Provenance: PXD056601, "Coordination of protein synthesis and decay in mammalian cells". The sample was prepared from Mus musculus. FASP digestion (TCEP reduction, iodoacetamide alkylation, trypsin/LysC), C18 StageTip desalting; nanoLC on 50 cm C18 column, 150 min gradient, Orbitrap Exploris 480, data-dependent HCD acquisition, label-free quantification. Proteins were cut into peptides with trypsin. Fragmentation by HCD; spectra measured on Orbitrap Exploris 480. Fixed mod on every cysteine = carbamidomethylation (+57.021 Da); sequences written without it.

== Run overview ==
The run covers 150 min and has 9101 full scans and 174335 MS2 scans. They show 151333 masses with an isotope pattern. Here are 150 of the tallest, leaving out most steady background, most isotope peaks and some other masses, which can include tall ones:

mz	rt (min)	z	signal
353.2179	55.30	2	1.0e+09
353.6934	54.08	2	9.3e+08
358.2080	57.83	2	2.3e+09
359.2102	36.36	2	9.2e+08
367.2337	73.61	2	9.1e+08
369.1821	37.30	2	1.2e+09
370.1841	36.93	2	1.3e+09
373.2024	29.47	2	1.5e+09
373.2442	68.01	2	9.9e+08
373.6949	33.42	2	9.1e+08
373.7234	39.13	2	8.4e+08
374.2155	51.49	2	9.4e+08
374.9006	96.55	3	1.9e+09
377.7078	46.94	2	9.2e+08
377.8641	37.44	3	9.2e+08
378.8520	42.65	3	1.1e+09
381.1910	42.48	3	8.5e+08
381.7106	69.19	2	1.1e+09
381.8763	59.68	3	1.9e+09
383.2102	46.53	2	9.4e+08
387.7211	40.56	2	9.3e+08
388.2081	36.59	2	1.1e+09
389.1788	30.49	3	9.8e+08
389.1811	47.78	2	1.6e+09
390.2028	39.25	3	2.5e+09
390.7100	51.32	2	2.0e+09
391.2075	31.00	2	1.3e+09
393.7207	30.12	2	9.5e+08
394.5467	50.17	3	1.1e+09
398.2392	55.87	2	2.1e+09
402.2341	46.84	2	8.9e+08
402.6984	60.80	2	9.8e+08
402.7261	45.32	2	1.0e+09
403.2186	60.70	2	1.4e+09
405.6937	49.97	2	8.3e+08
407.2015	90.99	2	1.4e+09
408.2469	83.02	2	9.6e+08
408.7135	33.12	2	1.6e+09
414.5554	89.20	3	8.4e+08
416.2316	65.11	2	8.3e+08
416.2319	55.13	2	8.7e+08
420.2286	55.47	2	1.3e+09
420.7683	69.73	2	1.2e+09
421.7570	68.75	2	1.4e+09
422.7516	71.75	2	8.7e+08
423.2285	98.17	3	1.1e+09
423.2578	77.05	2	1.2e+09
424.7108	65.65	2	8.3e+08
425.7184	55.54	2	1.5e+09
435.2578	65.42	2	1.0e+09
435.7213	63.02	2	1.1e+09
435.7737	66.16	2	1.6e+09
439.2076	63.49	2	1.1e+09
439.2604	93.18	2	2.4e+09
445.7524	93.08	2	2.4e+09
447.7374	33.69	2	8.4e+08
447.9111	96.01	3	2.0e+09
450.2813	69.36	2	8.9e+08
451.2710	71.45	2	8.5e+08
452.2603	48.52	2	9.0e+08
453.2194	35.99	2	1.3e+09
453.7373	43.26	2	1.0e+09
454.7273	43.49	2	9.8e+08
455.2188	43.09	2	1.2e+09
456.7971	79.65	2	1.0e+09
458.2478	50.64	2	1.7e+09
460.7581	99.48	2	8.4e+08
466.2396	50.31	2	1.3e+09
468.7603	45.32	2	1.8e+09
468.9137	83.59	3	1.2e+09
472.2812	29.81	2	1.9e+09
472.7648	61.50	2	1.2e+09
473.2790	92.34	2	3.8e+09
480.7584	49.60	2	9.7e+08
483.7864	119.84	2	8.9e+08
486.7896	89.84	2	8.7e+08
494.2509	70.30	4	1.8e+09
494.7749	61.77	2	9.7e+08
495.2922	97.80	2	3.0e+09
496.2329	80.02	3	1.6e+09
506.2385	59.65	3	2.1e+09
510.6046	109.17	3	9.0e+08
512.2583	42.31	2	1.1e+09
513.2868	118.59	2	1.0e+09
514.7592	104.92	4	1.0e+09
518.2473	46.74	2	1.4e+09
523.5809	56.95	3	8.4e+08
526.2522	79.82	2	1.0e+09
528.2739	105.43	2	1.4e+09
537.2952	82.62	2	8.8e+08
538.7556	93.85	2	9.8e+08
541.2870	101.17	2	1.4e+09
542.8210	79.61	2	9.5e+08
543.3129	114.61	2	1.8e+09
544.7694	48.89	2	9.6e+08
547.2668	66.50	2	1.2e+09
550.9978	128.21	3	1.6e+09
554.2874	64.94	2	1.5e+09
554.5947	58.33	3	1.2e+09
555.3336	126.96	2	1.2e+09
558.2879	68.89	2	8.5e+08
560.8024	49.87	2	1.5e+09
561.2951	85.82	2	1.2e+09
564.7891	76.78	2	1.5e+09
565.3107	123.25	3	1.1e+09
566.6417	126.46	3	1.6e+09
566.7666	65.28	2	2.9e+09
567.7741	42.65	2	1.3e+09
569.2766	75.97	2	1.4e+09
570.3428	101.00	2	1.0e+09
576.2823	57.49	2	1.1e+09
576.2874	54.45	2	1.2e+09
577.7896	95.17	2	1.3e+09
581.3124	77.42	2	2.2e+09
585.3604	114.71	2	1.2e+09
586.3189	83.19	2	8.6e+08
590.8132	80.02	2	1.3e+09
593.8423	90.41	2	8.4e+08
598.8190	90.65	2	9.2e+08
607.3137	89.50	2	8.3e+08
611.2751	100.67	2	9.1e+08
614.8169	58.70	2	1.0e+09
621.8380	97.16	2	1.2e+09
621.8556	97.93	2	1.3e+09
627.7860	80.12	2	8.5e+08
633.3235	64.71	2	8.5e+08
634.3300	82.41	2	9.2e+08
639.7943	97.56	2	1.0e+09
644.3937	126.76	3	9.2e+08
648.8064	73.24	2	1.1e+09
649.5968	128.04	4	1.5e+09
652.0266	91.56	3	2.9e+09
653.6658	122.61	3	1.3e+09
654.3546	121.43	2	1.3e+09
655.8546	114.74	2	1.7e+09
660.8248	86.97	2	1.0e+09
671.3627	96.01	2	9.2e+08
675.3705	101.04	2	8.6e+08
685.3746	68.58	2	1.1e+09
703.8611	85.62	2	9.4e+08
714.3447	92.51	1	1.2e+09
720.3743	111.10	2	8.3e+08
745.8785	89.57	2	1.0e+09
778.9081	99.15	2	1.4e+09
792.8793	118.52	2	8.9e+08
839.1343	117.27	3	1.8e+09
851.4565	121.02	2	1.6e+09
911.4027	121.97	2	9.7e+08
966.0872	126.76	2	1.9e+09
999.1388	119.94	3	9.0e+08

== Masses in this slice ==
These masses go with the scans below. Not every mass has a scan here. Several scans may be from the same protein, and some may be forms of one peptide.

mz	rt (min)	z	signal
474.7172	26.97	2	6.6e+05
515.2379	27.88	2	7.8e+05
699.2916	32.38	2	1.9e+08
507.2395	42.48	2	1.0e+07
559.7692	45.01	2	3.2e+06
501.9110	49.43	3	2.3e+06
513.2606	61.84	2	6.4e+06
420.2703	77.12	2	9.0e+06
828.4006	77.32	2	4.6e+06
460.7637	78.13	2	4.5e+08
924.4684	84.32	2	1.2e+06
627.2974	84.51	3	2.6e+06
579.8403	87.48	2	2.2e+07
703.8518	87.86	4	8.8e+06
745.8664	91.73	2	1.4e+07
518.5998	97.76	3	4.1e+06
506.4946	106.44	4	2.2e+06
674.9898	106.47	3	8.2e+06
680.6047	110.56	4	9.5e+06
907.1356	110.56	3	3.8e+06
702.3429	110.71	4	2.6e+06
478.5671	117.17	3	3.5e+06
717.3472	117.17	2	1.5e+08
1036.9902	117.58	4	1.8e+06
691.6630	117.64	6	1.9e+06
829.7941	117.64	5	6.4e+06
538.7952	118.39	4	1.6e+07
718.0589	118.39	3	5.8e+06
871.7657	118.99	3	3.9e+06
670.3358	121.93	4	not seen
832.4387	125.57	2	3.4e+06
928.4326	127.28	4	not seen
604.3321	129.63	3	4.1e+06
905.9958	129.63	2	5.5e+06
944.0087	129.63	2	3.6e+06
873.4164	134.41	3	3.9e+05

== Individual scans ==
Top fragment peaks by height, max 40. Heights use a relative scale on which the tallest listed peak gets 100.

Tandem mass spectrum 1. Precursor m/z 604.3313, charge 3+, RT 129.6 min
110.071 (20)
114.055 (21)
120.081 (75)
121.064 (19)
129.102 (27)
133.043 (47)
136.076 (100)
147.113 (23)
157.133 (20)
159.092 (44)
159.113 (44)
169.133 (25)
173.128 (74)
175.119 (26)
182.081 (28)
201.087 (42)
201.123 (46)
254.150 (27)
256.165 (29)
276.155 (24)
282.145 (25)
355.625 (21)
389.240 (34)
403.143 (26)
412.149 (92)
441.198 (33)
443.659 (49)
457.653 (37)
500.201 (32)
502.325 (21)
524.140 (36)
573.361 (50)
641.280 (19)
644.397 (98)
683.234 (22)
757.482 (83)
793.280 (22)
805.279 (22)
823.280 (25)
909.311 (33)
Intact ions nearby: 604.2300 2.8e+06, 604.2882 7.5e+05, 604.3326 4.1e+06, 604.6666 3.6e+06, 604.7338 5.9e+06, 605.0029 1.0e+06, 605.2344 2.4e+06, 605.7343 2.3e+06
Fragment assignments:
mz,ion
147.113,y(1) +K
276.155,y(2) +E
389.240,y(3) +L
502.325,y(4) +L
573.361,y(5) +A
644.397,y(6) +A
757.482,y(7) +I
201.123,b(2) +SL
129.102,y(1)-H2O
173.128,a(2)
256.165,internal IAA
441.198,internal PVED
641.280,internal PVEDEA
Suggested sequence: SLNPVEDEAVIAALLEK (99%)
From: RNA cytosine C(5)-methyltransferase NSUN2 (Nsun2, Q1HFZ0)

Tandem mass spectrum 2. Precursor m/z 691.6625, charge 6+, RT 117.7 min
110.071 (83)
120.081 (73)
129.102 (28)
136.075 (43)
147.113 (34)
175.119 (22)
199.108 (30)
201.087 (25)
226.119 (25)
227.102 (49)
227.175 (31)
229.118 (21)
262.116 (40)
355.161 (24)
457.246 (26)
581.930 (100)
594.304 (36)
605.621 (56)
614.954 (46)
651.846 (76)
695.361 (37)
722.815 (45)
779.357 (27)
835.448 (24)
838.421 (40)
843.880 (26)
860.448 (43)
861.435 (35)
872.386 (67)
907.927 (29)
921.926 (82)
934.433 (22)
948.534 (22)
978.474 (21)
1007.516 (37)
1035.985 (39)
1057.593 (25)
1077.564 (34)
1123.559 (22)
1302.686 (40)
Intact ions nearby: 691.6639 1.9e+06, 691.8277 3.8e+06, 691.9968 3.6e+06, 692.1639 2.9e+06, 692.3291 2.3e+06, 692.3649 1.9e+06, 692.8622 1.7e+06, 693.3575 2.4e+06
Fragment assignments:
mz,ion
147.113,y(1) +K
457.246,y(3) +YF
594.304,y(4) +H
835.448,y(6) +QL
948.534,y(7) +L
1077.564,y(8) +E
1302.686,y(10) +PQ
651.846,y(10)(2+)
695.361,y(11)(2+) +S
722.815,b(12)(2+)
779.357,b(13)(2+) +L
843.880,b(14)(2+) +E
872.386,b(15)(2+) +G
581.930,b(15)(3+)
921.926,b(16)(2+) +V
614.954,b(16)(3+)
978.474,b(17)(2+) +I
1035.985,b(18)(2+) +D
129.102,y(1)-H2O
199.108,internal PE-CO
201.087,internal EA
226.119,internal QP
227.102,internal PE
229.118,internal ID
355.161,internal QPE
110.071,immonium H
120.081,immonium F
136.075,immonium Y
Suggested sequence: STVHDQEHIMEHLEGVIDQPEAEMSPQELQLHYFK (90%)
From: Multiple coagulation factor deficiency protein 2 homolog (Mcfd2, Q8K5B2)

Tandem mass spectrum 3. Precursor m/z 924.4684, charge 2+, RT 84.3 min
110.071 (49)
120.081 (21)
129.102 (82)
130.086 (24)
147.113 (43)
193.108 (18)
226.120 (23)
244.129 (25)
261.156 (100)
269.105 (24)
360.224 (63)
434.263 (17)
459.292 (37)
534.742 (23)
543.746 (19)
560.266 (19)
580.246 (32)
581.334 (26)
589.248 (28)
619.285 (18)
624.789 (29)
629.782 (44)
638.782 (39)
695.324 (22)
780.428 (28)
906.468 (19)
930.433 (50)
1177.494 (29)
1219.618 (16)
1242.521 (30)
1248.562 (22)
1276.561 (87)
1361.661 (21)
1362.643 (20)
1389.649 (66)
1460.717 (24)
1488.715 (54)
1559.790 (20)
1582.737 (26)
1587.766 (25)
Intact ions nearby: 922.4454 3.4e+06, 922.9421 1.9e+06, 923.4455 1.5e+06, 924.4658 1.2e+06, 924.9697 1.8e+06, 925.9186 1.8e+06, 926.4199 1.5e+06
Fragment assignments:
mz,ion
147.113,y(1) +K
261.156,y(2) +N
360.224,y(3) +V
459.292,y(4) +V
619.285,b(5)
930.433,b(8) +PVD
1177.494,b(10) +CS
589.248,b(10)(2+)
1276.561,b(11) +V
638.782,b(11)(2+)
1389.649,b(12) +I
695.324,b(12)(2+)
1488.715,b(13) +V
1587.766,b(14) +V
129.102,y(1)-H2O
130.086,y(1)-NH3
244.129,y(2)-NH3
580.246,b(10)-H2O(2+)
629.782,b(11)-H2O(2+)
1248.562,a(11)
1460.717,a(13)
1559.790,a(14)
120.081,immonium F
Suggested sequence: FDAERPVDCSVIVVNK (99%)
From: Nuclear receptor coactivator 5 (Ncoa5, Q91W39)

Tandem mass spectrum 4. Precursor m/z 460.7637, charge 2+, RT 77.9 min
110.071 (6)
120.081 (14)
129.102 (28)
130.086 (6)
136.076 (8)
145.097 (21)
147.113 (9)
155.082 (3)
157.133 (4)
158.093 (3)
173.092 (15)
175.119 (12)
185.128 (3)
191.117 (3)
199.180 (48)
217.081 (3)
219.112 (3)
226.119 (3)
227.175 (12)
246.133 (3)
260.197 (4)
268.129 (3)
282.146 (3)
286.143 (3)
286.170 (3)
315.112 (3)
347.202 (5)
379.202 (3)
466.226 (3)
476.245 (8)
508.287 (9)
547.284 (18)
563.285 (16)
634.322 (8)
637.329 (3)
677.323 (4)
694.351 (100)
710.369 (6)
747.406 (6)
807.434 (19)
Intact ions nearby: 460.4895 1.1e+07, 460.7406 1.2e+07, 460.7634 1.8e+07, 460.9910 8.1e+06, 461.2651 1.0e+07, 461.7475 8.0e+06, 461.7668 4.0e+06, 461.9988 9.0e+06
Fragment assignments: none
Suggested sequence: none found

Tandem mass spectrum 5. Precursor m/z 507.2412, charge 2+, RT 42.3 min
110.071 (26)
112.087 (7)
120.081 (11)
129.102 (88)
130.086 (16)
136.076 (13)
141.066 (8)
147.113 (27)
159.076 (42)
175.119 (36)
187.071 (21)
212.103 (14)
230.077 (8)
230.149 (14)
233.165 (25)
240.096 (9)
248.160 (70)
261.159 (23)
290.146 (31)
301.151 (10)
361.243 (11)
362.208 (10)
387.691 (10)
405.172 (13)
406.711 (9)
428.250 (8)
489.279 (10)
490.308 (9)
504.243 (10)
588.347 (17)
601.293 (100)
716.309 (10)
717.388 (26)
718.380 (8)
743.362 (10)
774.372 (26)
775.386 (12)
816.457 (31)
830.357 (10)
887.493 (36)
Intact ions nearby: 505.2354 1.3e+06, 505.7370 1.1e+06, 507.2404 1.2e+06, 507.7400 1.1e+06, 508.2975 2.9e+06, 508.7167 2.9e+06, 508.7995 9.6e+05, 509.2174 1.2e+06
Fragment assignments:
mz,ion
147.113,y(1) +K
428.250,y(4) +PPS
129.102,y(1)-H2O
130.086,y(1)-NH3
Suggested sequence: DGVCGPPPSK (60%)
From: RNA cytosine C(5)-methyltransferase NSUN2 (Nsun2, Q1HFZ0), if the peptide is right

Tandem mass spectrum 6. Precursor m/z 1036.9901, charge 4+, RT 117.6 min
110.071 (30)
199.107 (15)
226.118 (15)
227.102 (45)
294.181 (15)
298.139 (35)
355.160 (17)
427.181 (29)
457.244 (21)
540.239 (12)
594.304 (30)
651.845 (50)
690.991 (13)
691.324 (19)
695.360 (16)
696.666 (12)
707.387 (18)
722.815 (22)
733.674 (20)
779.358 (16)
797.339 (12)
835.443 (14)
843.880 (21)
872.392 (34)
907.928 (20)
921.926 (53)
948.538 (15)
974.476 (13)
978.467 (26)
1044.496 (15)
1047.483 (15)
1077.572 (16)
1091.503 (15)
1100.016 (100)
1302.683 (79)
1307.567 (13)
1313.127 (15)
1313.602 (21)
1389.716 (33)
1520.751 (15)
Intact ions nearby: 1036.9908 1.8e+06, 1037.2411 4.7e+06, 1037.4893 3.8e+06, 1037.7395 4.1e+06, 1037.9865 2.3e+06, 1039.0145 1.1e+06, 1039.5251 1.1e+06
Same neutral mass as scan 2, at another charge and at about the same time. Shared peaks include scan 2's y(3), y(4), y(6), y(7), y(8), y(10), y(10)(2+) and y(11)(2+).
Fragment assignments:
mz,ion
294.181,y(2) +FK
457.244,y(3) +Y
594.304,y(4) +H
707.387,y(5) +L
835.443,y(6) +Q
948.538,y(7) +L
1077.572,y(8) +E
1302.683,y(10) +PQ
651.845,y(10)(2+)
1389.716,y(11) +S
695.360,y(11)(2+)
1520.751,y(12) +M
540.239,b(5)
797.339,b(7) +QE
1047.483,b(9) +HI
1307.567,b(11) +ME
722.815,b(12)(2+) +H
779.358,b(13)(2+) +L
843.880,b(14)(2+) +E
872.392,b(15)(2+) +G
921.926,b(16)(2+) +V
978.467,b(17)(2+) +I
690.991,b(18)(3+) +D
1100.016,b(19)(2+) +Q
733.674,b(19)(3+)
1091.503,b(19)-NH3(2+)
199.107,internal PE-CO
226.118,internal QP
227.102,internal PE
298.139,internal PEA
355.160,internal QPE
427.181,internal PEAE
110.071,immonium H
691.324,b(18)(3+) 13C
Suggested sequence: STVHDQEHIMEHLEGVIDQPEAEMSPQELQLHYFK (99%)
From: Multiple coagulation factor deficiency protein 2 homolog (Mcfd2, Q8K5B2)

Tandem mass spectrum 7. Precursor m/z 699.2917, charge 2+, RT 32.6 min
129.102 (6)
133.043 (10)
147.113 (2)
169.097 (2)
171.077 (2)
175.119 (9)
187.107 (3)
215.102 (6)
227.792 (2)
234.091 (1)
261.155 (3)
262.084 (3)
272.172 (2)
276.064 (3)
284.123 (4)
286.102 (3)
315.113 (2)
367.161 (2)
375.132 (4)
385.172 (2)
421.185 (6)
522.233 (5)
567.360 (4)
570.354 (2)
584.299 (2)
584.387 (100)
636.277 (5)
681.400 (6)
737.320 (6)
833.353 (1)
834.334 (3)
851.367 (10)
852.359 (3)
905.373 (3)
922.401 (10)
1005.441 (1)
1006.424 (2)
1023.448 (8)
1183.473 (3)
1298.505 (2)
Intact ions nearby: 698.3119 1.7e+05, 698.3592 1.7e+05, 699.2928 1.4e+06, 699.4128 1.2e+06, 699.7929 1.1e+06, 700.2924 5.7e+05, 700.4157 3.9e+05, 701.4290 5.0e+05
Fragment assignments:
mz,ion
147.113,y(1) +K
261.155,y(2) +N
421.185,y(3) +C
522.233,y(4) +T
636.277,y(5) +N
737.320,y(6) +T
851.367,y(7) +N
922.401,y(8) +A
1023.448,y(9) +T
1183.473,y(10) +C
1298.505,y(11) +D
215.102,b(2) +VD
375.132,b(3) +C
129.102,y(1)-H2O
833.353,y(7)-H2O
834.334,y(7)-NH3
905.373,y(8)-NH3
1005.441,y(9)-H2O
1006.424,y(9)-NH3
187.107,a(2)
133.043,immonium C(cam)
Suggested sequence: VDCTANTNTCNK (99%)
From: Protein disulfide-isomerase A3 (Pdia3, P27773)

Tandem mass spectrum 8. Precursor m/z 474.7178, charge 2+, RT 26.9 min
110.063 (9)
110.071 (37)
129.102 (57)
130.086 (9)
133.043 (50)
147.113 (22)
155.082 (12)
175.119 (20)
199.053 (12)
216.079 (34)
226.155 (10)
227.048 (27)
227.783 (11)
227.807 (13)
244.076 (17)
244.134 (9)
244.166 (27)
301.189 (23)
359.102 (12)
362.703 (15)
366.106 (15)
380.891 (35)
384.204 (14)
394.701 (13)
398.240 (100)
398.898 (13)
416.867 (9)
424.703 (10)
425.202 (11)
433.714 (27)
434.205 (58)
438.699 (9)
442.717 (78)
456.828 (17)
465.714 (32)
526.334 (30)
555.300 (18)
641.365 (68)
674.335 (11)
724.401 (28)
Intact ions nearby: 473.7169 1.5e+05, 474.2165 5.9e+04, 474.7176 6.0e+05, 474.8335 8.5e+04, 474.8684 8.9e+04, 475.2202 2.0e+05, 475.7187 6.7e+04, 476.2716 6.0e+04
Fragment assignments:
mz,ion
147.113,y(1) +K
244.166,y(2) +P
301.189,y(3) +G
398.240,y(4) +P
526.334,y(5) +K
641.365,y(6) +D
394.701,y(7)(2+) +M(ox)
129.102,y(1)-H2O
130.086,y(1)-NH3
226.155,y(2)-H2O
724.401,y(7)-CH4SO
362.703,y(7)-CH4SO(2+)
244.076,b(2)-CH4SO
359.102,b(3)-CH4SO
133.043,a(1)
442.717,precursor-CH4SO(2+)
465.714,precursor-H2O(2+)
Suggested sequence: CM(ox)DKPGPK (99%)
From: Mitochondrial import inner membrane translocase subunit Tim8 A (Timm8a1, Q9WVA2)

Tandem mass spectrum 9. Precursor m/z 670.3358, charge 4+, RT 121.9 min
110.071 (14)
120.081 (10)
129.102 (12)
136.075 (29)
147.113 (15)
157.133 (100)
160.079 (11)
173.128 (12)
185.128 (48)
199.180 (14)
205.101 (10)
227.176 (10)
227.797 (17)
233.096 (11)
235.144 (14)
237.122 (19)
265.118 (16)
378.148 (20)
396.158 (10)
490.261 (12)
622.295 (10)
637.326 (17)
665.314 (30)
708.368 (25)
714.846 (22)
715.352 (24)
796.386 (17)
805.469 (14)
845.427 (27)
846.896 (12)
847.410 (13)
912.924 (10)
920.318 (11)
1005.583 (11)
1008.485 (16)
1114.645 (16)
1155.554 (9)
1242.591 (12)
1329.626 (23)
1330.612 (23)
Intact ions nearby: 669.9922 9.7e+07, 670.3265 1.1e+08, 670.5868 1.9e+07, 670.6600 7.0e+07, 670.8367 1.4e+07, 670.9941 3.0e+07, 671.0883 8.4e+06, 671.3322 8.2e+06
Fragment assignments:
mz,ion
147.113,y(1) +K
805.469,y(7)
1005.583,y(9) +SI
920.318,b(8)
129.102,y(1)-H2O
110.071,immonium H
136.075,immonium Y
Suggested sequence: MHDYDGNSLLDGLELSIAITHVHK (60%)
From: Multiple coagulation factor deficiency protein 2 homolog (Mcfd2, Q8K5B2), if the peptide is right

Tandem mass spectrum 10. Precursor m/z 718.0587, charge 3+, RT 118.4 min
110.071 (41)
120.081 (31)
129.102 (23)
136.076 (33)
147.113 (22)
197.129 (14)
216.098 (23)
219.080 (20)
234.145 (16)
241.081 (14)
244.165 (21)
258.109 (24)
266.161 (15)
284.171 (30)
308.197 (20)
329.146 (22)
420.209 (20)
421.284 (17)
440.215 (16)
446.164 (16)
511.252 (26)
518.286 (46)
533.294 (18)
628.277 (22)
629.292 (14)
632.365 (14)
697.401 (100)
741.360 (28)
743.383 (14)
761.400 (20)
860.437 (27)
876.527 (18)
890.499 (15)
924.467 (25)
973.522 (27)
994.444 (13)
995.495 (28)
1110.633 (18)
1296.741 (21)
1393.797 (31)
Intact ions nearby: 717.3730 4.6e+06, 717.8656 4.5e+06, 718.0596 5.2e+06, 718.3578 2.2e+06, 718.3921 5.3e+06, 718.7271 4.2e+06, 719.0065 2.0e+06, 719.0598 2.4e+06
Fragment assignments:
mz,ion
147.113,y(1) +K
284.171,y(2) +H
518.286,y(4) +PH
860.437,y(7) +NVE
973.522,y(8) +L
1296.741,y(11) +PLL
1393.797,y(12) +P
697.401,y(12)(2+)
258.109,b(2) +QE
329.146,b(3) +A
129.102,y(1)-H2O
266.161,y(2)-H2O
241.081,b(2)-NH3
628.277,b(6)-H2O
741.360,b(7)-H2O
219.080,internal SM
308.197,internal IPP
421.284,internal IPPL
440.215,internal NVEP
110.071,immonium H
Suggested sequence: QEAVSMIPPLLLNVEPHHK (99%)
From: RNA cytosine C(5)-methyltransferase NSUN2 (Nsun2, Q1HFZ0)

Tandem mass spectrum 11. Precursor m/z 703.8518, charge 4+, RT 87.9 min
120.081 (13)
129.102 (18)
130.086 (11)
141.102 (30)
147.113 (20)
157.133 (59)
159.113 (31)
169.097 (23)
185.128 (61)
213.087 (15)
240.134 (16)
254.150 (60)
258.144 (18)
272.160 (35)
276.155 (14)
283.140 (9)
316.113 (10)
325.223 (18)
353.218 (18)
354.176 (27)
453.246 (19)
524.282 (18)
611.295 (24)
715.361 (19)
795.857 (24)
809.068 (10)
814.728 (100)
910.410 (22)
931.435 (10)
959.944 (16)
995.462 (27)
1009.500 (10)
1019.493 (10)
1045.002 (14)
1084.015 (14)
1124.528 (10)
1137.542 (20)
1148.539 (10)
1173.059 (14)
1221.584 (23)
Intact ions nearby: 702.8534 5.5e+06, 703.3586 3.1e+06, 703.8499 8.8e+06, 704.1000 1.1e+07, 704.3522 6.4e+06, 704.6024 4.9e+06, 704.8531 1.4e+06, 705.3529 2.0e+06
Fragment assignments:
mz,ion
147.113,y(1) +K
276.155,y(2) +E
795.857,y(18)(2+)
910.410,y(21)(2+) +SAA
959.944,y(22)(2+) +V
995.462,y(23)(2+) +A
1045.002,y(24)(2+) +V
1137.542,y(27)(2+) +GGA
1173.059,y(28)(2+) +A
1221.584,y(29)(2+) +P
185.128,b(2) +LA
272.160,b(3) +S
129.102,y(1)-H2O
130.086,y(1)-NH3
258.144,y(2)-H2O
254.150,b(3)-H2O
353.218,b(4)-H2O
157.133,a(2)
141.102,internal PA-CO
169.097,internal PA
240.134,internal AAP
283.140,internal PAGG
354.176,internal PAGGA
453.246,internal PAGGAV
Suggested sequence: LASVPAGGAVAVSAAPGSAAPAAGSAPAAAEEK and a potassium ion in place of a proton (+37.956 Da), position not fixed by the fragments (40%)
From: Large ribosomal subunit protein P2 (Rplp2, P99027), if the peptide is right

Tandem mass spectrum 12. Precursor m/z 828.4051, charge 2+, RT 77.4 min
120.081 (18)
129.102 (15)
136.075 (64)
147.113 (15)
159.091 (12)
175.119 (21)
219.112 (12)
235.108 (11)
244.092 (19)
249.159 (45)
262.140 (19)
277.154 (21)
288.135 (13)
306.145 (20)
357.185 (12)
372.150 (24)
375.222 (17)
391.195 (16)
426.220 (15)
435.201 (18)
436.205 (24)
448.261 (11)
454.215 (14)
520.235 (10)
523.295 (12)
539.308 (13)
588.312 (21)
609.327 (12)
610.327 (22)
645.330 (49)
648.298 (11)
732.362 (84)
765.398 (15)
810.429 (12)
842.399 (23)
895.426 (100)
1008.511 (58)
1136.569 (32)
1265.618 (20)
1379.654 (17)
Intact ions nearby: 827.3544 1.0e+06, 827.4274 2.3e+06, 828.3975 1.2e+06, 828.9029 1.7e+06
Fragment assignments:
mz,ion
175.119,y(1) +R
588.312,y(6)
645.330,y(7) +G
732.362,y(8) +S
895.426,y(9) +Y
1008.511,y(10) +L
1136.569,y(11) +Q
1265.618,y(12) +E
1379.654,y(13) +N
277.154,b(2) +YL
391.195,b(3) +N
520.235,b(4) +E
648.298,b(5) +Q
249.159,a(2)
244.092,internal NE
372.150,internal NEQ
136.075,immonium Y
Suggested sequence: YLNEQLYSGPSSAAR (99%)
From: Ribosomal RNA-processing protein 8 (Rrp8, Q9DB85)

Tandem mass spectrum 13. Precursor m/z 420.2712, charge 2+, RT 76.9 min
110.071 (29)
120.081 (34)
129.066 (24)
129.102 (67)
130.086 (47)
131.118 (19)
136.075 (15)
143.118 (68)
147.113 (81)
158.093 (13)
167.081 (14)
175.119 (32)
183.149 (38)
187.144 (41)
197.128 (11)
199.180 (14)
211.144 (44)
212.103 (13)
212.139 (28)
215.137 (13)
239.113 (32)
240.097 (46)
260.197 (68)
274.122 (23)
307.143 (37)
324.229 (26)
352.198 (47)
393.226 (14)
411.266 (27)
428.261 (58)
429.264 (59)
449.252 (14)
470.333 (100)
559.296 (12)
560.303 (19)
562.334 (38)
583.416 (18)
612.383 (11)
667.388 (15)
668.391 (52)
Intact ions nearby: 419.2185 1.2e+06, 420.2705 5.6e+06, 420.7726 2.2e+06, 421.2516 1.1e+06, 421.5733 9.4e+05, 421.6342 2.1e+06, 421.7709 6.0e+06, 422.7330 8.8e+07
Fragment assignments:
mz,ion
147.113,y(1) +K
260.197,y(2) +L
470.333,y(4) +PI
583.416,y(5) +I
129.102,y(1)-H2O
130.086,y(1)-NH3
239.113,b(2)-H2O
240.097,b(2)-NH3
352.198,b(3)-H2O
449.252,b(4)-H2O
562.334,b(5)-H2O
411.266,precursor-H2O(2+)
324.229,internal IPI
Suggested sequence: QQIPILK (99%)
From: Omega-amidase NIT2 (Nit2, Q9JHW2)

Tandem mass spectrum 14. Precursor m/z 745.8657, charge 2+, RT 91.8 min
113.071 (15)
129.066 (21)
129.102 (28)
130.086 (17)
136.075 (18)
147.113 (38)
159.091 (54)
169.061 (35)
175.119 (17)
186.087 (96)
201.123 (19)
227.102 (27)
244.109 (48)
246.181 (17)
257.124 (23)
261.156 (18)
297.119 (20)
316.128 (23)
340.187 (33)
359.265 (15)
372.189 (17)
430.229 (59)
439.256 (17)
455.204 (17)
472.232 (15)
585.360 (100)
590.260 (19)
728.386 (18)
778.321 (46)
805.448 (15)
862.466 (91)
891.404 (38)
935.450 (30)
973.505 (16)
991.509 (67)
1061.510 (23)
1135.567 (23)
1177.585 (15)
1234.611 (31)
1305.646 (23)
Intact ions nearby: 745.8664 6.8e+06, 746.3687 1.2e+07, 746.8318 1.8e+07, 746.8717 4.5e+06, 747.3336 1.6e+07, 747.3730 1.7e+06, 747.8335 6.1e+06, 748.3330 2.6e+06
Fragment assignments:
mz,ion
147.113,y(1) +K
246.181,y(2) +V
359.265,y(3) +I
585.360,y(5) +PE
805.448,y(7) +GY
862.466,y(8) +G
991.509,y(9) +E
1177.585,y(10) +W
1234.611,y(11) +G
1305.646,y(12) +A
186.087,b(2) +GQ
257.124,b(3) +A
129.102,y(1)-H2O
130.086,y(1)-NH3
973.505,y(9)-H2O
169.061,b(2)-NH3
297.119,b(4)-NH3
129.066,internal AG
227.102,internal PE
244.109,internal GW
316.128,internal WE
340.187,internal PEI
439.256,internal PEIV
136.075,immonium Y
159.091,immonium W
Suggested sequence: GQAGWEGGYPEIVK (99%)
From: RNA cytosine C(5)-methyltransferase NSUN2 (Nsun2, Q1HFZ0)
Likely interfering peptide: GMDQGLLGMCPGEK/2 at m/z 746.83, with y(4) 430.229, y(5) 590.260, y(7) 778.321, y(8) 891.404, y(10) 1061.510

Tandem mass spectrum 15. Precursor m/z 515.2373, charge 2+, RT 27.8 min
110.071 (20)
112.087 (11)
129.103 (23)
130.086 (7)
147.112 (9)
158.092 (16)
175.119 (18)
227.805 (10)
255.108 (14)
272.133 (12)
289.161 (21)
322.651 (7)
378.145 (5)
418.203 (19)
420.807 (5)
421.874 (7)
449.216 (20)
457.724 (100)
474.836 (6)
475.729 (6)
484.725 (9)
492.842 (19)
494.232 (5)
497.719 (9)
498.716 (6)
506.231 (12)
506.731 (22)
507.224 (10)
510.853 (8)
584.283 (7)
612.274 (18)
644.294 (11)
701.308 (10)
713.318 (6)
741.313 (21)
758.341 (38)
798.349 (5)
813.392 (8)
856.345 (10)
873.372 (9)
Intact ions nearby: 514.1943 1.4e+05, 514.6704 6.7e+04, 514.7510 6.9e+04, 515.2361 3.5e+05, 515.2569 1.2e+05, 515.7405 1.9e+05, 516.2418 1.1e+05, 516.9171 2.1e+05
Fragment assignments:
mz,ion
175.119,y(1) +R
289.161,y(3) +GG
418.203,y(4) +E
644.294,y(6) +PE
322.651,y(6)(2+)
701.308,y(7) +G
758.341,y(8) +G
457.724,y(9)(2+) +R
272.133,b(2) +DR
612.274,b(6)
741.313,b(7) +E
798.349,b(8) +G
158.092,y(1)-NH3
449.216,y(9)-NH3(2+)
255.108,b(2)-NH3
713.318,a(7)
506.231,precursor-H2O(2+)
506.731,precursor-NH3(2+)
112.087,immonium R-NH3
Suggested sequence: DRGGPEEGGR (99%)
From: Nuclear receptor coactivator 5 (Ncoa5, Q91W39)

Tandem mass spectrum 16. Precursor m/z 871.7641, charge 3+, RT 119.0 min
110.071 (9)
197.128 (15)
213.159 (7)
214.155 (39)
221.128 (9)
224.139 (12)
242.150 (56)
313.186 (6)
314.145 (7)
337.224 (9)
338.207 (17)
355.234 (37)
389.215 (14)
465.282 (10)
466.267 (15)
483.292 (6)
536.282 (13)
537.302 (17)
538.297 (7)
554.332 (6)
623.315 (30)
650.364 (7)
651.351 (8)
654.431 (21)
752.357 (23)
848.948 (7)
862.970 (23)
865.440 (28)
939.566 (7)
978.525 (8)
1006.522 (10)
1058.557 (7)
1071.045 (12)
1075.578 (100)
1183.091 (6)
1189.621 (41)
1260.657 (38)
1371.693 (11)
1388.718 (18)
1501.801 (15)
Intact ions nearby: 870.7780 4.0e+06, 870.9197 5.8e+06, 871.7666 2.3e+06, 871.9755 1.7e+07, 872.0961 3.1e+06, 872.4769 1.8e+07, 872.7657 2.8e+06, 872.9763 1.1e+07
Fragment assignments:
mz,ion
654.431,y(6)
939.566,y(9) +GEV
848.948,y(16)(2+)
1006.522,y(19)(2+) +LSD
1071.045,y(20)(2+) +E
1183.091,y(22)(2+) +SH
221.128,a(2)
110.071,immonium H
Suggested sequence: TFSHELSDFGLESTTGEVPVVAIR, carrying a sodium ion in place of a proton (+21.982 Da) at an undetermined site (40%)
From: Protein disulfide-isomerase A3 (Pdia3, P27773), if the peptide is right

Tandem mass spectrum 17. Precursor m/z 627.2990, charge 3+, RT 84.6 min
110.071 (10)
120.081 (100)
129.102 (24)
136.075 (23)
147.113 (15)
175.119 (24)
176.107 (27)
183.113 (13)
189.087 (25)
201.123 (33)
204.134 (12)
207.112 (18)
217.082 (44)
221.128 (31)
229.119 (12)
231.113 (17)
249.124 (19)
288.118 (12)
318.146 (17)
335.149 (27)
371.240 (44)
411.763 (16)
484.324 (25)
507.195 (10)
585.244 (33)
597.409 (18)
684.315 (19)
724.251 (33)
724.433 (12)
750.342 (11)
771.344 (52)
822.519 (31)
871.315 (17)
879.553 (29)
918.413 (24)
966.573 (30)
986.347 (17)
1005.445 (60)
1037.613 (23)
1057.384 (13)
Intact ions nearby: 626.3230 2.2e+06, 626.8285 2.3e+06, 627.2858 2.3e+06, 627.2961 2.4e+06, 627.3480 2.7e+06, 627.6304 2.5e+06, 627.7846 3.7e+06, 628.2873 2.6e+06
Fragment assignments:
mz,ion
175.119,y(1) +R
335.149,y(2) +C
507.195,y(4) +GD
724.251,y(6) +GC
871.315,y(7) +F
986.347,y(8) +D
1057.384,y(9) +A
724.433,b(7)
217.082,y(3)-NH3(2+)
120.081,b(2)-H2O(2+)
Suggested sequence: QKPASLVVADFGCGDCR (99%)
From: Ribosomal RNA-processing protein 8 (Rrp8, Q9DB85)

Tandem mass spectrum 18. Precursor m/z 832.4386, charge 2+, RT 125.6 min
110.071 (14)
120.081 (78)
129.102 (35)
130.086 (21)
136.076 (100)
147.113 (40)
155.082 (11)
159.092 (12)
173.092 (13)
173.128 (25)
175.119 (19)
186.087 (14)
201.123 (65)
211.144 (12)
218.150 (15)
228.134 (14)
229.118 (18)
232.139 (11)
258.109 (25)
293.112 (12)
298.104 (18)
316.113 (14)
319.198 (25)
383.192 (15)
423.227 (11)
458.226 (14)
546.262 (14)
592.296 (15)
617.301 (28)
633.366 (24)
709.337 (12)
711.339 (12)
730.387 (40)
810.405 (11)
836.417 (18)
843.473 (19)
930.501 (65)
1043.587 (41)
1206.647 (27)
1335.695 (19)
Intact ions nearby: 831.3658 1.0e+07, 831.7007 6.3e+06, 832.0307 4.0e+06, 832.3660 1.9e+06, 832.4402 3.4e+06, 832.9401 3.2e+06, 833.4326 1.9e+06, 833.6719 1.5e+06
Fragment assignments: none
Suggested sequence: unknown

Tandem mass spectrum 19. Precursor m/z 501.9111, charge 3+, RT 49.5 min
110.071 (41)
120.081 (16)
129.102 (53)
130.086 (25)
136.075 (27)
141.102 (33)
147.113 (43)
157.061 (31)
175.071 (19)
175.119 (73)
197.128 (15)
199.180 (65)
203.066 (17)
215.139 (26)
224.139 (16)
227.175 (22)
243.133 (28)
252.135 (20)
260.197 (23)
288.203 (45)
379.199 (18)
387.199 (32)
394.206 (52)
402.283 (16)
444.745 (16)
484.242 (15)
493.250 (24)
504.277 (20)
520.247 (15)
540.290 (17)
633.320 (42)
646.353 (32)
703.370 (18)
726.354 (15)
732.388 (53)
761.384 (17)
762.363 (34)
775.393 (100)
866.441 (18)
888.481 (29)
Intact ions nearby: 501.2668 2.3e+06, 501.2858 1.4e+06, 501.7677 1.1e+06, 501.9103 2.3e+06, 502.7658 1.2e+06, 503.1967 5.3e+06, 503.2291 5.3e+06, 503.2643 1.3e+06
Fragment assignments:
mz,ion
147.113,y(1) +K
703.370,y(8)
866.441,y(9) +Y
203.066,b(2) +SD
129.102,y(1)-H2O
130.086,y(1)-NH3
493.250,y(10)-H2O(2+)
175.071,a(2)
110.071,immonium H
136.075,immonium Y
Suggested sequence: SDGAIGHYSGGGQAVK (90%)
From: Methylated-DNA--protein-cysteine methyltransferase (Mgmt, P26187)

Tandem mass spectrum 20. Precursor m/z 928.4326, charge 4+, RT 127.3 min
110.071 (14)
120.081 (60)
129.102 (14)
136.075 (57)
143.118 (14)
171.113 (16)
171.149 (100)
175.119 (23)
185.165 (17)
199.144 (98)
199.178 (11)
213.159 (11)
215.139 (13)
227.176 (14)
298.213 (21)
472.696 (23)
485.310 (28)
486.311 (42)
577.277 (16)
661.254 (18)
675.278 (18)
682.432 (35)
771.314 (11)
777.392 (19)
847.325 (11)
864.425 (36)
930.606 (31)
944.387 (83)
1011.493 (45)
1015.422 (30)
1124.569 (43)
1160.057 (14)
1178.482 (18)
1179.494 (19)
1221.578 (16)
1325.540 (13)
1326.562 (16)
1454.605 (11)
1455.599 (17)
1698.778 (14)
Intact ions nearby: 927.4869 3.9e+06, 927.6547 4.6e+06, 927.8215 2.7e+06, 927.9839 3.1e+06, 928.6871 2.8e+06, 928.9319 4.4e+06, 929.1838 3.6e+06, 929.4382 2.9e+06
Fragment assignments:
mz,ion
661.254,y(5)
847.325,y(6) +W
944.387,y(7) +P
472.696,y(7)(2+)
1015.422,y(8) +A
1178.482,y(9) +Y
1454.605,y(11) +EF
199.144,b(2) +VV
298.213,b(3) +V
129.102,y(1)-H2O
171.149,a(2)
143.118,internal VA-CO
171.113,internal VA
185.165,internal IV-CO
199.178,internal LI-CO
213.159,internal IV
227.176,internal LI
110.071,immonium H
120.081,immonium F
136.075,immonium Y
1179.494,y(9) 13C
1455.599,y(11) 13C
Suggested sequence: VVVAENFDDIVNEEDKDVLIEFYAPWCGHCK (90%)
From: Protein disulfide-isomerase A3 (Pdia3, P27773)

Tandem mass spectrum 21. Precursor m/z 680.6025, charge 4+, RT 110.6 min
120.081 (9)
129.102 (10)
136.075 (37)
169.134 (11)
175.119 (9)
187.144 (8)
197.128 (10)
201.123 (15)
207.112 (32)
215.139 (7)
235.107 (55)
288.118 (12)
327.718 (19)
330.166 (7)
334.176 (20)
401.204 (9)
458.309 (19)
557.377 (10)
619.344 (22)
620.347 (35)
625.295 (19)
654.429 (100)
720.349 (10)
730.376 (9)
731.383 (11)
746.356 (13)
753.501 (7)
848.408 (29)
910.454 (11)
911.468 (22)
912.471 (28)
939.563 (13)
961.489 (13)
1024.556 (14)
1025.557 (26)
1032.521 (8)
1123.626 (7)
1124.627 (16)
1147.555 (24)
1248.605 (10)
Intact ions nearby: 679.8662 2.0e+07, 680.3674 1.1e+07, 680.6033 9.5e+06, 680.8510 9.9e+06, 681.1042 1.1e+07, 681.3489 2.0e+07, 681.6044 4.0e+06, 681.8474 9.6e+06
Fragment assignments:
mz,ion
175.119,y(1) +R
458.309,y(4) +VAI
557.377,y(5) +V
654.429,y(6) +P
327.718,y(6)(2+)
753.501,y(7) +V
939.563,y(9) +GE
625.295,b(11)(2+)
746.356,b(13)(2+) +LE
1124.627,y(11)-NH3
288.118,internal TGE
330.166,internal ELS
120.081,immonium F
Suggested sequence: KTFSHELSDFGLESTTGEVPVVAIR (90%)
From: Protein disulfide-isomerase A3 (Pdia3, P27773)

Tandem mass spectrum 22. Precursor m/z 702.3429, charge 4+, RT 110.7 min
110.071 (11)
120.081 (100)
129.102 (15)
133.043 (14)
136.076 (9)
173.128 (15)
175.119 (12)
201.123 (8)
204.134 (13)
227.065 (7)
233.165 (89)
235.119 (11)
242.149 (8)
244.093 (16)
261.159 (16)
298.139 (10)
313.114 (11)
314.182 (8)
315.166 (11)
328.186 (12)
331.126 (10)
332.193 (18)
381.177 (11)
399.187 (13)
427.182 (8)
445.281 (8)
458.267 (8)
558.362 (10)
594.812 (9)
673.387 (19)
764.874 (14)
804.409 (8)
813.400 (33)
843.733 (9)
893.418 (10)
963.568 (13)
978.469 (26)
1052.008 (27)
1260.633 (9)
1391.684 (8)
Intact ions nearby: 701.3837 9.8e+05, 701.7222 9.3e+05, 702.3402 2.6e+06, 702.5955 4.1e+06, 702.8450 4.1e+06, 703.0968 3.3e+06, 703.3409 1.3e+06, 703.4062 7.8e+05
Fragment assignments:
mz,ion
204.134,y(2) +GK
332.193,y(3) +Q
445.281,y(4) +I
558.362,y(5) +L
673.387,y(6) +D
458.267,y(8)(2+) +NK
1260.633,y(11) +TED
1391.684,y(12) +M
764.874,y(13)(2+) +H
813.400,y(14)(2+) +P
893.418,y(15)(2+) +C
978.469,y(17)(2+) +GL
1052.008,y(18)(2+) +F
261.159,b(2) +FI
129.102,y(1)-H2O
314.182,y(3)-H2O
315.166,y(3)-NH3
233.165,a(2)
173.128,internal SI-CO
201.123,internal SI
235.119,internal PH
242.149,internal IQ
244.093,internal QD
313.114,internal QDS-H2O
331.126,internal QDS
110.071,immonium H
120.081,immonium F
133.043,immonium C(cam)
Suggested sequence: FIQDSIFGLCPHMTEDNKDLIQGK (99%)
From: Protein disulfide-isomerase A3 (Pdia3, P27773)

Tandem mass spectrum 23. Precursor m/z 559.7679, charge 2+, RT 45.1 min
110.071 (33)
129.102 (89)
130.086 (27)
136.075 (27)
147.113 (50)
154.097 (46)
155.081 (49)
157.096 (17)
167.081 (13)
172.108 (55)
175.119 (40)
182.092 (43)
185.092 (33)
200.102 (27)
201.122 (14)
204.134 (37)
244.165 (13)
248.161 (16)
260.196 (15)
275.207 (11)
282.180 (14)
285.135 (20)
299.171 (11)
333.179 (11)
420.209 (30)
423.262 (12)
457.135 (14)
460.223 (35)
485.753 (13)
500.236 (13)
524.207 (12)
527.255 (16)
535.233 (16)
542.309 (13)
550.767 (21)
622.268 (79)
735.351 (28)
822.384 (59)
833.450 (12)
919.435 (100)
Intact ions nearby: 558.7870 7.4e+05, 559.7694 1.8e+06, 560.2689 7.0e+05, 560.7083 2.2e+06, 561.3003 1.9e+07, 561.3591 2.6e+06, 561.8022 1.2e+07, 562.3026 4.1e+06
Fragment assignments:
mz,ion
147.113,y(1) +K
204.134,y(2) +G
333.179,y(3) +E
420.209,y(4) +S
535.233,y(5) +D
622.268,y(6) +S
735.351,y(7) +I
822.384,y(8) +S
919.435,y(9) +P
460.223,y(9)(2+)
200.102,b(2) +QA
129.102,y(1)-H2O
130.086,y(1)-NH3
182.092,b(2)-H2O
172.108,a(2)
550.767,precursor-H2O(2+)
157.096,internal PS-CO
167.081,internal PS-H2O
185.092,internal PS
201.122,internal SI
500.236,internal PSISD
Suggested sequence: QAPSISDSEGK (99%)
From: Ribosomal RNA-processing protein 8 (Rrp8, Q9DB85)

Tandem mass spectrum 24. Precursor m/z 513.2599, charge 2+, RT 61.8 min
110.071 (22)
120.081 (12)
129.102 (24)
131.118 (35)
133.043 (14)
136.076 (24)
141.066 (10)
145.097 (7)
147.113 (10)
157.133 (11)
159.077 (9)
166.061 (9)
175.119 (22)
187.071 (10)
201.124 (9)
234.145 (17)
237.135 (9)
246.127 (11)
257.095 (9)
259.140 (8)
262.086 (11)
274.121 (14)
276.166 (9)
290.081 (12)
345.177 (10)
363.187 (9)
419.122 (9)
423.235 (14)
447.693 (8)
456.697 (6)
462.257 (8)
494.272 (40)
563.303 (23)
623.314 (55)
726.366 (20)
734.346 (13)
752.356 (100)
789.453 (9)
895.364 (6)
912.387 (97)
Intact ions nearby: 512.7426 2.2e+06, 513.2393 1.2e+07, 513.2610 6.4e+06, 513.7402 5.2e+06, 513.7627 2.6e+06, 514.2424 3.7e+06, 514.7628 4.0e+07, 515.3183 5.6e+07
Fragment assignments:
mz,ion
147.113,y(1) +K
234.145,y(2) +S
363.187,y(3) +E
462.257,y(4) +V
563.303,y(5) +T
726.366,y(6) +Y
187.071,b(2) +AD
129.102,y(1)-H2O
345.177,y(3)-H2O
159.077,a(2)
136.076,immonium Y
Suggested sequence: ADLYTVESK (99%)
From: Omega-amidase NIT2 (Nit2, Q9JHW2)
Likely interfering peptide: ICEEAFTR/2 at m/z 513.24, with y(1) 175.119, b(2) 274.121, y(2) 276.166, y(3) 423.235, y(4) 494.272, y(5) 623.314, y(6) 752.356, y(7) 912.387

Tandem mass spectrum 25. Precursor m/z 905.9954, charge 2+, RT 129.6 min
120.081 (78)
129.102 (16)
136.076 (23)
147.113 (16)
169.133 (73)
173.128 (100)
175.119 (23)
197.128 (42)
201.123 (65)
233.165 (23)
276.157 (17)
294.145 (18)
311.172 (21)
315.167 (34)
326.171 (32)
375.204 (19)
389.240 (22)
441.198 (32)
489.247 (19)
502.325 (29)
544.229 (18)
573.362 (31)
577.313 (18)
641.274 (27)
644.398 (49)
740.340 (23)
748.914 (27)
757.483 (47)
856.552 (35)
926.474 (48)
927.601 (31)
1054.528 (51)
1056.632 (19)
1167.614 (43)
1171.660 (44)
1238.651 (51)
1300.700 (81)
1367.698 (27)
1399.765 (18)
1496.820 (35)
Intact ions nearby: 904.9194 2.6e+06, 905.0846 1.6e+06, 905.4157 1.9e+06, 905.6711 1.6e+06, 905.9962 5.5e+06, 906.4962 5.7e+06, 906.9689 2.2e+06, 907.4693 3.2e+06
Same neutral mass as scan 1, at another charge and at about the same time. Recurring here: that scan's b(2), y(1), y(2), y(3), y(4), y(5), y(6) and y(7).
Fragment assignments:
mz,ion
147.113,y(1) +K
276.157,y(2) +E
389.240,y(3) +L
502.325,y(4) +L
573.362,y(5) +A
644.398,y(6) +A
757.483,y(7) +I
856.552,y(8) +V
1056.632,y(10) +EA
1171.660,y(11) +D
1300.700,y(12) +E
1399.765,y(13) +V
1496.820,y(14) +P
748.914,y(14)(2+)
201.123,b(2) +SL
315.167,b(3) +N
129.102,y(1)-H2O
173.128,a(2)
169.133,internal PV-CO
197.128,internal PV
311.172,internal NPV
326.171,internal PVE
441.198,internal PVED
641.274,internal PVEDEA
Suggested sequence: SLNPVEDEAVIAALLEK (99%)
From: RNA cytosine C(5)-methyltransferase NSUN2 (Nsun2, Q1HFZ0)

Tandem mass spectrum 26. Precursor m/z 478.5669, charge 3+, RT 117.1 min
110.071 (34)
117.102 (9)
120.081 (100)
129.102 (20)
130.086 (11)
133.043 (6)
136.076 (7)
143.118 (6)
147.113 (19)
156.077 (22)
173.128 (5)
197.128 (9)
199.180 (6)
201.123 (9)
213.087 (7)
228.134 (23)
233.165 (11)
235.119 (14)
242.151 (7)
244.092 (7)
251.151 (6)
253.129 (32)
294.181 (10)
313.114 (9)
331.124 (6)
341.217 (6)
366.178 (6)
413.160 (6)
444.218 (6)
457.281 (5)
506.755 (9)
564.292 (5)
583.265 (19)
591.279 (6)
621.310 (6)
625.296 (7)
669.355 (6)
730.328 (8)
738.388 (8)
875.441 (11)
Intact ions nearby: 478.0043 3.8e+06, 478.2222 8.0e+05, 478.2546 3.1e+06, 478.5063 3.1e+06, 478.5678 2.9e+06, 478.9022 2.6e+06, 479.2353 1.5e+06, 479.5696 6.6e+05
Fragment assignments:
mz,ion
156.077,y(1) +H
253.129,y(2) +P
413.160,y(3) +C
583.265,y(5) +GL
730.328,y(6) +F
591.279,b(5)
235.119,y(2)-H2O
233.165,a(2)
173.128,internal SI-CO
201.123,internal SI
242.151,internal IQ
244.092,internal QD
313.114,internal QDS-H2O
331.124,internal QDS
110.071,immonium H
120.081,immonium F
133.043,immonium C(cam)
Suggested sequence: FIQDSIFGLCPH (99%)
From: Protein disulfide-isomerase A3 (Pdia3, P27773)

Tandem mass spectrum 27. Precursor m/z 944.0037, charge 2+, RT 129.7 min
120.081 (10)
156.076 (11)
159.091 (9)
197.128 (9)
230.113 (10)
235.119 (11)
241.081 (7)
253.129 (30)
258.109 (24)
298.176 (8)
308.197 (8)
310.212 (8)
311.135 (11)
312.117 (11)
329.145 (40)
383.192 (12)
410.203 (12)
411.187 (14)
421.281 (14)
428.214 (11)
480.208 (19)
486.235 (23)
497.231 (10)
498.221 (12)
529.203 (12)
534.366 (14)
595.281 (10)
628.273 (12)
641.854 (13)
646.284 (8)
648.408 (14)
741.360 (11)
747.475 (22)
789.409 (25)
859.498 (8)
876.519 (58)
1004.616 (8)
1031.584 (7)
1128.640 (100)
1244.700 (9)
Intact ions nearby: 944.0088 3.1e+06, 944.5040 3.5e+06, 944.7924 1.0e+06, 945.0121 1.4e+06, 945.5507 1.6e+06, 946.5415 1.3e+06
Compared with scan 10, the neutral mass is about 265.16 Da lighter. Shared peaks include that scan's b(2) and b(3). Moved by the same mass: that scan's y(4) to 253.129 (y(2) here), y(7) to 595.281 (y(5) here), y(11) to 1031.584 (y(9) here), y(12) to 1128.640 (y(10) here).
Fragment assignments:
mz,ion
156.076,y(1) +H
253.129,y(2) +P
595.281,y(5) +NVE
1031.584,y(9)
1128.640,y(10) +P
258.109,b(2) +QE
329.145,b(3) +A
428.214,b(4) +V
646.284,b(6) +SM
235.119,y(2)-H2O
241.081,b(2)-NH3
311.135,b(3)-H2O
312.117,b(3)-NH3
410.203,b(4)-H2O
411.187,b(4)-NH3
497.231,b(5)-H2O
498.221,b(5)-NH3
628.273,b(6)-H2O
741.360,b(7)-H2O
230.113,a(2)
308.197,internal IPP
421.281,internal IPPL
534.366,internal PPLLL
648.408,internal PPLLLN
Suggested sequence: QEAVSMIPPLLLNVEPH (99%)
From: RNA cytosine C(5)-methyltransferase NSUN2 (Nsun2, Q1HFZ0)

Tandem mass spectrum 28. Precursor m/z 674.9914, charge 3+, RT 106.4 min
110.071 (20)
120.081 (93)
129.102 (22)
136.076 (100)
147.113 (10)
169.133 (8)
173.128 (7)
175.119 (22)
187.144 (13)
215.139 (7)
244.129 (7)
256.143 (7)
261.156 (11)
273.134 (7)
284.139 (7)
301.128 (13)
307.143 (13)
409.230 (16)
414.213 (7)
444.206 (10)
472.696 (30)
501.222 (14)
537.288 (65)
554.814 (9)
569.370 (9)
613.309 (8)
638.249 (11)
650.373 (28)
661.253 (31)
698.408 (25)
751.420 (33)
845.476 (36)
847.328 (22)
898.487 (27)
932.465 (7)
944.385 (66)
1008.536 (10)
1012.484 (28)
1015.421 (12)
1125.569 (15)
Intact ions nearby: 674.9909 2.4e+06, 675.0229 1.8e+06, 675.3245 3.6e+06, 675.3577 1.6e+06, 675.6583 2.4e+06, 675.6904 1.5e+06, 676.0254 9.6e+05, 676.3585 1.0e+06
Against scan 20, the neutral mass is about 1687.75 Da lighter. Recurring here: scan 20's y(5), y(6), y(7), y(7)(2+) and y(8).
Fragment assignments:
mz,ion
147.113,y(1) +K
307.143,y(2) +C
444.206,y(3) +H
501.222,y(4) +G
661.253,y(5) +C
847.328,y(6) +W
944.385,y(7) +P
472.696,y(7)(2+)
1015.421,y(8) +A
244.129,b(2) +KD
569.370,b(5) +VLI
698.408,b(6) +E
845.476,b(7) +F
1008.536,b(8) +Y
129.102,y(1)-H2O
256.143,internal PW-CO
284.139,internal PW
638.249,internal PWCGH
110.071,immonium H
120.081,immonium F
136.076,immonium Y
Suggested sequence: KDVLIEFYAPWCGHCK (99%)
From: Protein disulfide-isomerase A3 (Pdia3, P27773) (or a close relative)
Likely interfering peptide: GAYIHALDNGLFTLGAPHR/3 at m/z 675.02, with y(1) 175.119, y(3) 409.230, y(5) 537.288, b(6) 613.309, y(6) 650.373, y(7) 751.420, y(8) 898.487, b(10) 1012.484, b(11) 1125.569

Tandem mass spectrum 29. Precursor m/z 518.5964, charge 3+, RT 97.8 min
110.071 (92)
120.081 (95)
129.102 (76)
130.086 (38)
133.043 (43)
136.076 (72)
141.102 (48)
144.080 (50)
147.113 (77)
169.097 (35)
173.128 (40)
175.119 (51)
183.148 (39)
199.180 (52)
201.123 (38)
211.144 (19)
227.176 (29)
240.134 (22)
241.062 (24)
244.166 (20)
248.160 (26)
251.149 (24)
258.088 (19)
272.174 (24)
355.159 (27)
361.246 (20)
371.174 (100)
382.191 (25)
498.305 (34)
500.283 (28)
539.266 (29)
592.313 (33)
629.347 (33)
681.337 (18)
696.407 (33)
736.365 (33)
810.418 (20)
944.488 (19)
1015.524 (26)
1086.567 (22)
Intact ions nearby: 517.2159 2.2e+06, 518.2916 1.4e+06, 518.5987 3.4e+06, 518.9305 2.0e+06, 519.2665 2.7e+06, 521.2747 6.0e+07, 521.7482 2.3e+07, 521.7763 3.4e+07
Fragment assignments:
mz,ion
147.113,y(1) +K
248.160,y(2) +T
361.246,y(3) +L
498.305,y(4) +H
629.347,y(5) +M
944.488,y(8) +DSL
1015.524,y(9) +A
1086.567,y(10) +A
592.313,y(11)(2+) +P
258.088,b(2) +CP
371.174,b(3) +L
539.266,b(5) +PA
129.102,y(1)-H2O
130.086,y(1)-NH3
133.043,a(1)
240.134,internal PAA
355.159,internal PAAD
382.191,internal LMH
110.071,immonium H
Suggested sequence: CPLPAADSLMHLTK (99%)
From: Pre-mRNA-processing factor 17 (Cdc40, Q9DC48)

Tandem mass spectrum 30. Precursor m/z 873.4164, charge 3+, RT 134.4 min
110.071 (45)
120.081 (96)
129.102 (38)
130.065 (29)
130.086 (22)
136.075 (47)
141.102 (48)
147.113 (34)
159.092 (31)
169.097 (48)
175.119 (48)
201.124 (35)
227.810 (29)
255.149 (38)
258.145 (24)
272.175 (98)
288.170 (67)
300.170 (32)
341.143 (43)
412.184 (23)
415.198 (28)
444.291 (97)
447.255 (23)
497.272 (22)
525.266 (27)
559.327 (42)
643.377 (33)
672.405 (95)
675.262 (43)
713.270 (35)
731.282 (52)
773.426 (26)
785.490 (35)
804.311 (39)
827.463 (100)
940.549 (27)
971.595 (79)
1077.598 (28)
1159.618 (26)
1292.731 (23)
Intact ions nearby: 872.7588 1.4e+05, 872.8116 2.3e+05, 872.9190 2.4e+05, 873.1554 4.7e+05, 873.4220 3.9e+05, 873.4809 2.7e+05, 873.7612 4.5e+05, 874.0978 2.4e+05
Fragment assignments:
mz,ion
175.119,y(1) +R
444.291,y(4) +GVL
559.327,y(5) +D
672.405,y(6) +I
785.490,y(7) +I
971.595,y(9) +VS
731.282,b(7)
713.270,b(7)-H2O
Suggested sequence: EEGSEQAPVM(ox)SEDELVSIIDGVLR (90%)
From: Multiple coagulation factor deficiency protein 2 homolog (Mcfd2, Q8K5B2)
Likely interfering peptide: WLPAGDALLQM(ox)ITIHLPSPVTAQK/3 at m/z 872.81, with y(1) 147.113, b(2) 300.170, y(4) 447.255, y(6) 643.377, y(8) 827.463, y(9) 940.549

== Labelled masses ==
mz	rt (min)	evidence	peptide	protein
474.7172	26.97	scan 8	CM(ox)DKPGPK	Timm8a1
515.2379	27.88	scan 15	DRGGPEEGGR	Ncoa5
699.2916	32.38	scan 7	VDCTANTNTCNK	Pdia3
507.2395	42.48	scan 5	DGVCGPPPSK (uncertain)	Nsun2, if the peptide is right
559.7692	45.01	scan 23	QAPSISDSEGK	Rrp8
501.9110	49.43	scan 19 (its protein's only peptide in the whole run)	SDGAIGHYSGGGQAVK	Mgmt (rests on one peptide)
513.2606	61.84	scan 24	ADLYTVESK	Nit2
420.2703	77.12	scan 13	QQIPILK	Nit2
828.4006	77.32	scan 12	YLNEQLYSGPSSAAR	Rrp8
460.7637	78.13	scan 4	not assigned	-
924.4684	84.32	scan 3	FDAERPVDCSVIVVNK	Ncoa5
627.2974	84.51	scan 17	QKPASLVVADFGCGDCR	Rrp8
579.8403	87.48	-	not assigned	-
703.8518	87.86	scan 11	LASVPAGGAVAVSAAPGSAAPAAGSAPAAAEEK + a potassium ion in place of a proton (+37.956 Da) (site open) (only a guess)	Rplp2, if the peptide is right
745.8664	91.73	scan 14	GQAGWEGGYPEIVK	Nsun2
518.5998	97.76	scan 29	CPLPAADSLMHLTK	Cdc40
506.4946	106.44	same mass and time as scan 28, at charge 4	KDVLIEFYAPWCGHCK	Pdia3 (or a close relative)
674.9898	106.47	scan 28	KDVLIEFYAPWCGHCK	Pdia3 (or a close relative)
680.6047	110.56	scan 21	KTFSHELSDFGLESTTGEVPVVAIR	Pdia3
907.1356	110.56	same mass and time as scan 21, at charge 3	KTFSHELSDFGLESTTGEVPVVAIR	Pdia3
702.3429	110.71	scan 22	FIQDSIFGLCPHMTEDNKDLIQGK	Pdia3
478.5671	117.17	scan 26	FIQDSIFGLCPH	Pdia3
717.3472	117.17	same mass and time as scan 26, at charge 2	FIQDSIFGLCPH	Pdia3
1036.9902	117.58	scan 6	STVHDQEHIMEHLEGVIDQPEAEMSPQELQLHYFK	Mcfd2
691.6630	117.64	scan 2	STVHDQEHIMEHLEGVIDQPEAEMSPQELQLHYFK	Mcfd2
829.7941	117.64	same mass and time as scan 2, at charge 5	STVHDQEHIMEHLEGVIDQPEAEMSPQELQLHYFK	Mcfd2
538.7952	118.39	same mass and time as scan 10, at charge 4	QEAVSMIPPLLLNVEPHHK	Nsun2
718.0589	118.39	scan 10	QEAVSMIPPLLLNVEPHHK	Nsun2
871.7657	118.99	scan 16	TFSHELSDFGLESTTGEVPVVAIR with a sodium ion in place of a proton (+21.982 Da); the site is not settled (only a guess)	Pdia3, if the peptide is right
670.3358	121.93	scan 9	MHDYDGNSLLDGLELSIAITHVHK (uncertain)	Mcfd2, if the peptide is right
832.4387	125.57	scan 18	not assigned	-
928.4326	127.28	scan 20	VVVAENFDDIVNEEDKDVLIEFYAPWCGHCK	Pdia3
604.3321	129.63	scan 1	SLNPVEDEAVIAALLEK	Nsun2
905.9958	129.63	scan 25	SLNPVEDEAVIAALLEK	Nsun2
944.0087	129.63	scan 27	QEAVSMIPPLLLNVEPH	Nsun2
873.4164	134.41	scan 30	EEGSEQAPVM(ox)SEDELVSIIDGVLR	Mcfd2

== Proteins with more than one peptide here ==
- Scans 1, 10, 14, 25 and 27: 4 peptides of RNA cytosine C(5)-methyltransferase NSUN2 (Nsun2, Q1HFZ0). These scans cover residues 30-43, 161-179 and 322-338 of its 757 residues. Scan 5 may belong here too.
- Scans 2, 6 and 30: 2 peptides of Multiple coagulation factor deficiency protein 2 homolog (Mcfd2, Q8K5B2). These scans cover residues 43-77 and 102-125 of its 145 residues. Scan 9 may belong here too.
- Scans 3 and 15: 2 peptides of Nuclear receptor coactivator 5 (Ncoa5, Q91W39). These scans cover residues 192-207 and 326-335 of its 579 residues.
- Scans 7, 20, 21, 22, 26 and 28: 6 peptides of Protein disulfide-isomerase A3 (Pdia3, P27773). These scans cover residues 83-94, 235-258, 305-329 and 380-410 of its 505 residues. 1 of the peptides could also come from a close relative. Scan 16 may belong here too.
- Scans 12, 17 and 23: 3 peptides of Ribosomal RNA-processing protein 8 (Rrp8, Q9DB85). These scans cover residues 100-110, 254-268 and 306-322 of its 457 residues.
- Scans 13 and 24: 2 peptides of Omega-amidase NIT2 (Nit2, Q9JHW2). These scans cover residues 256-262 and 266-274 of its 276 residues.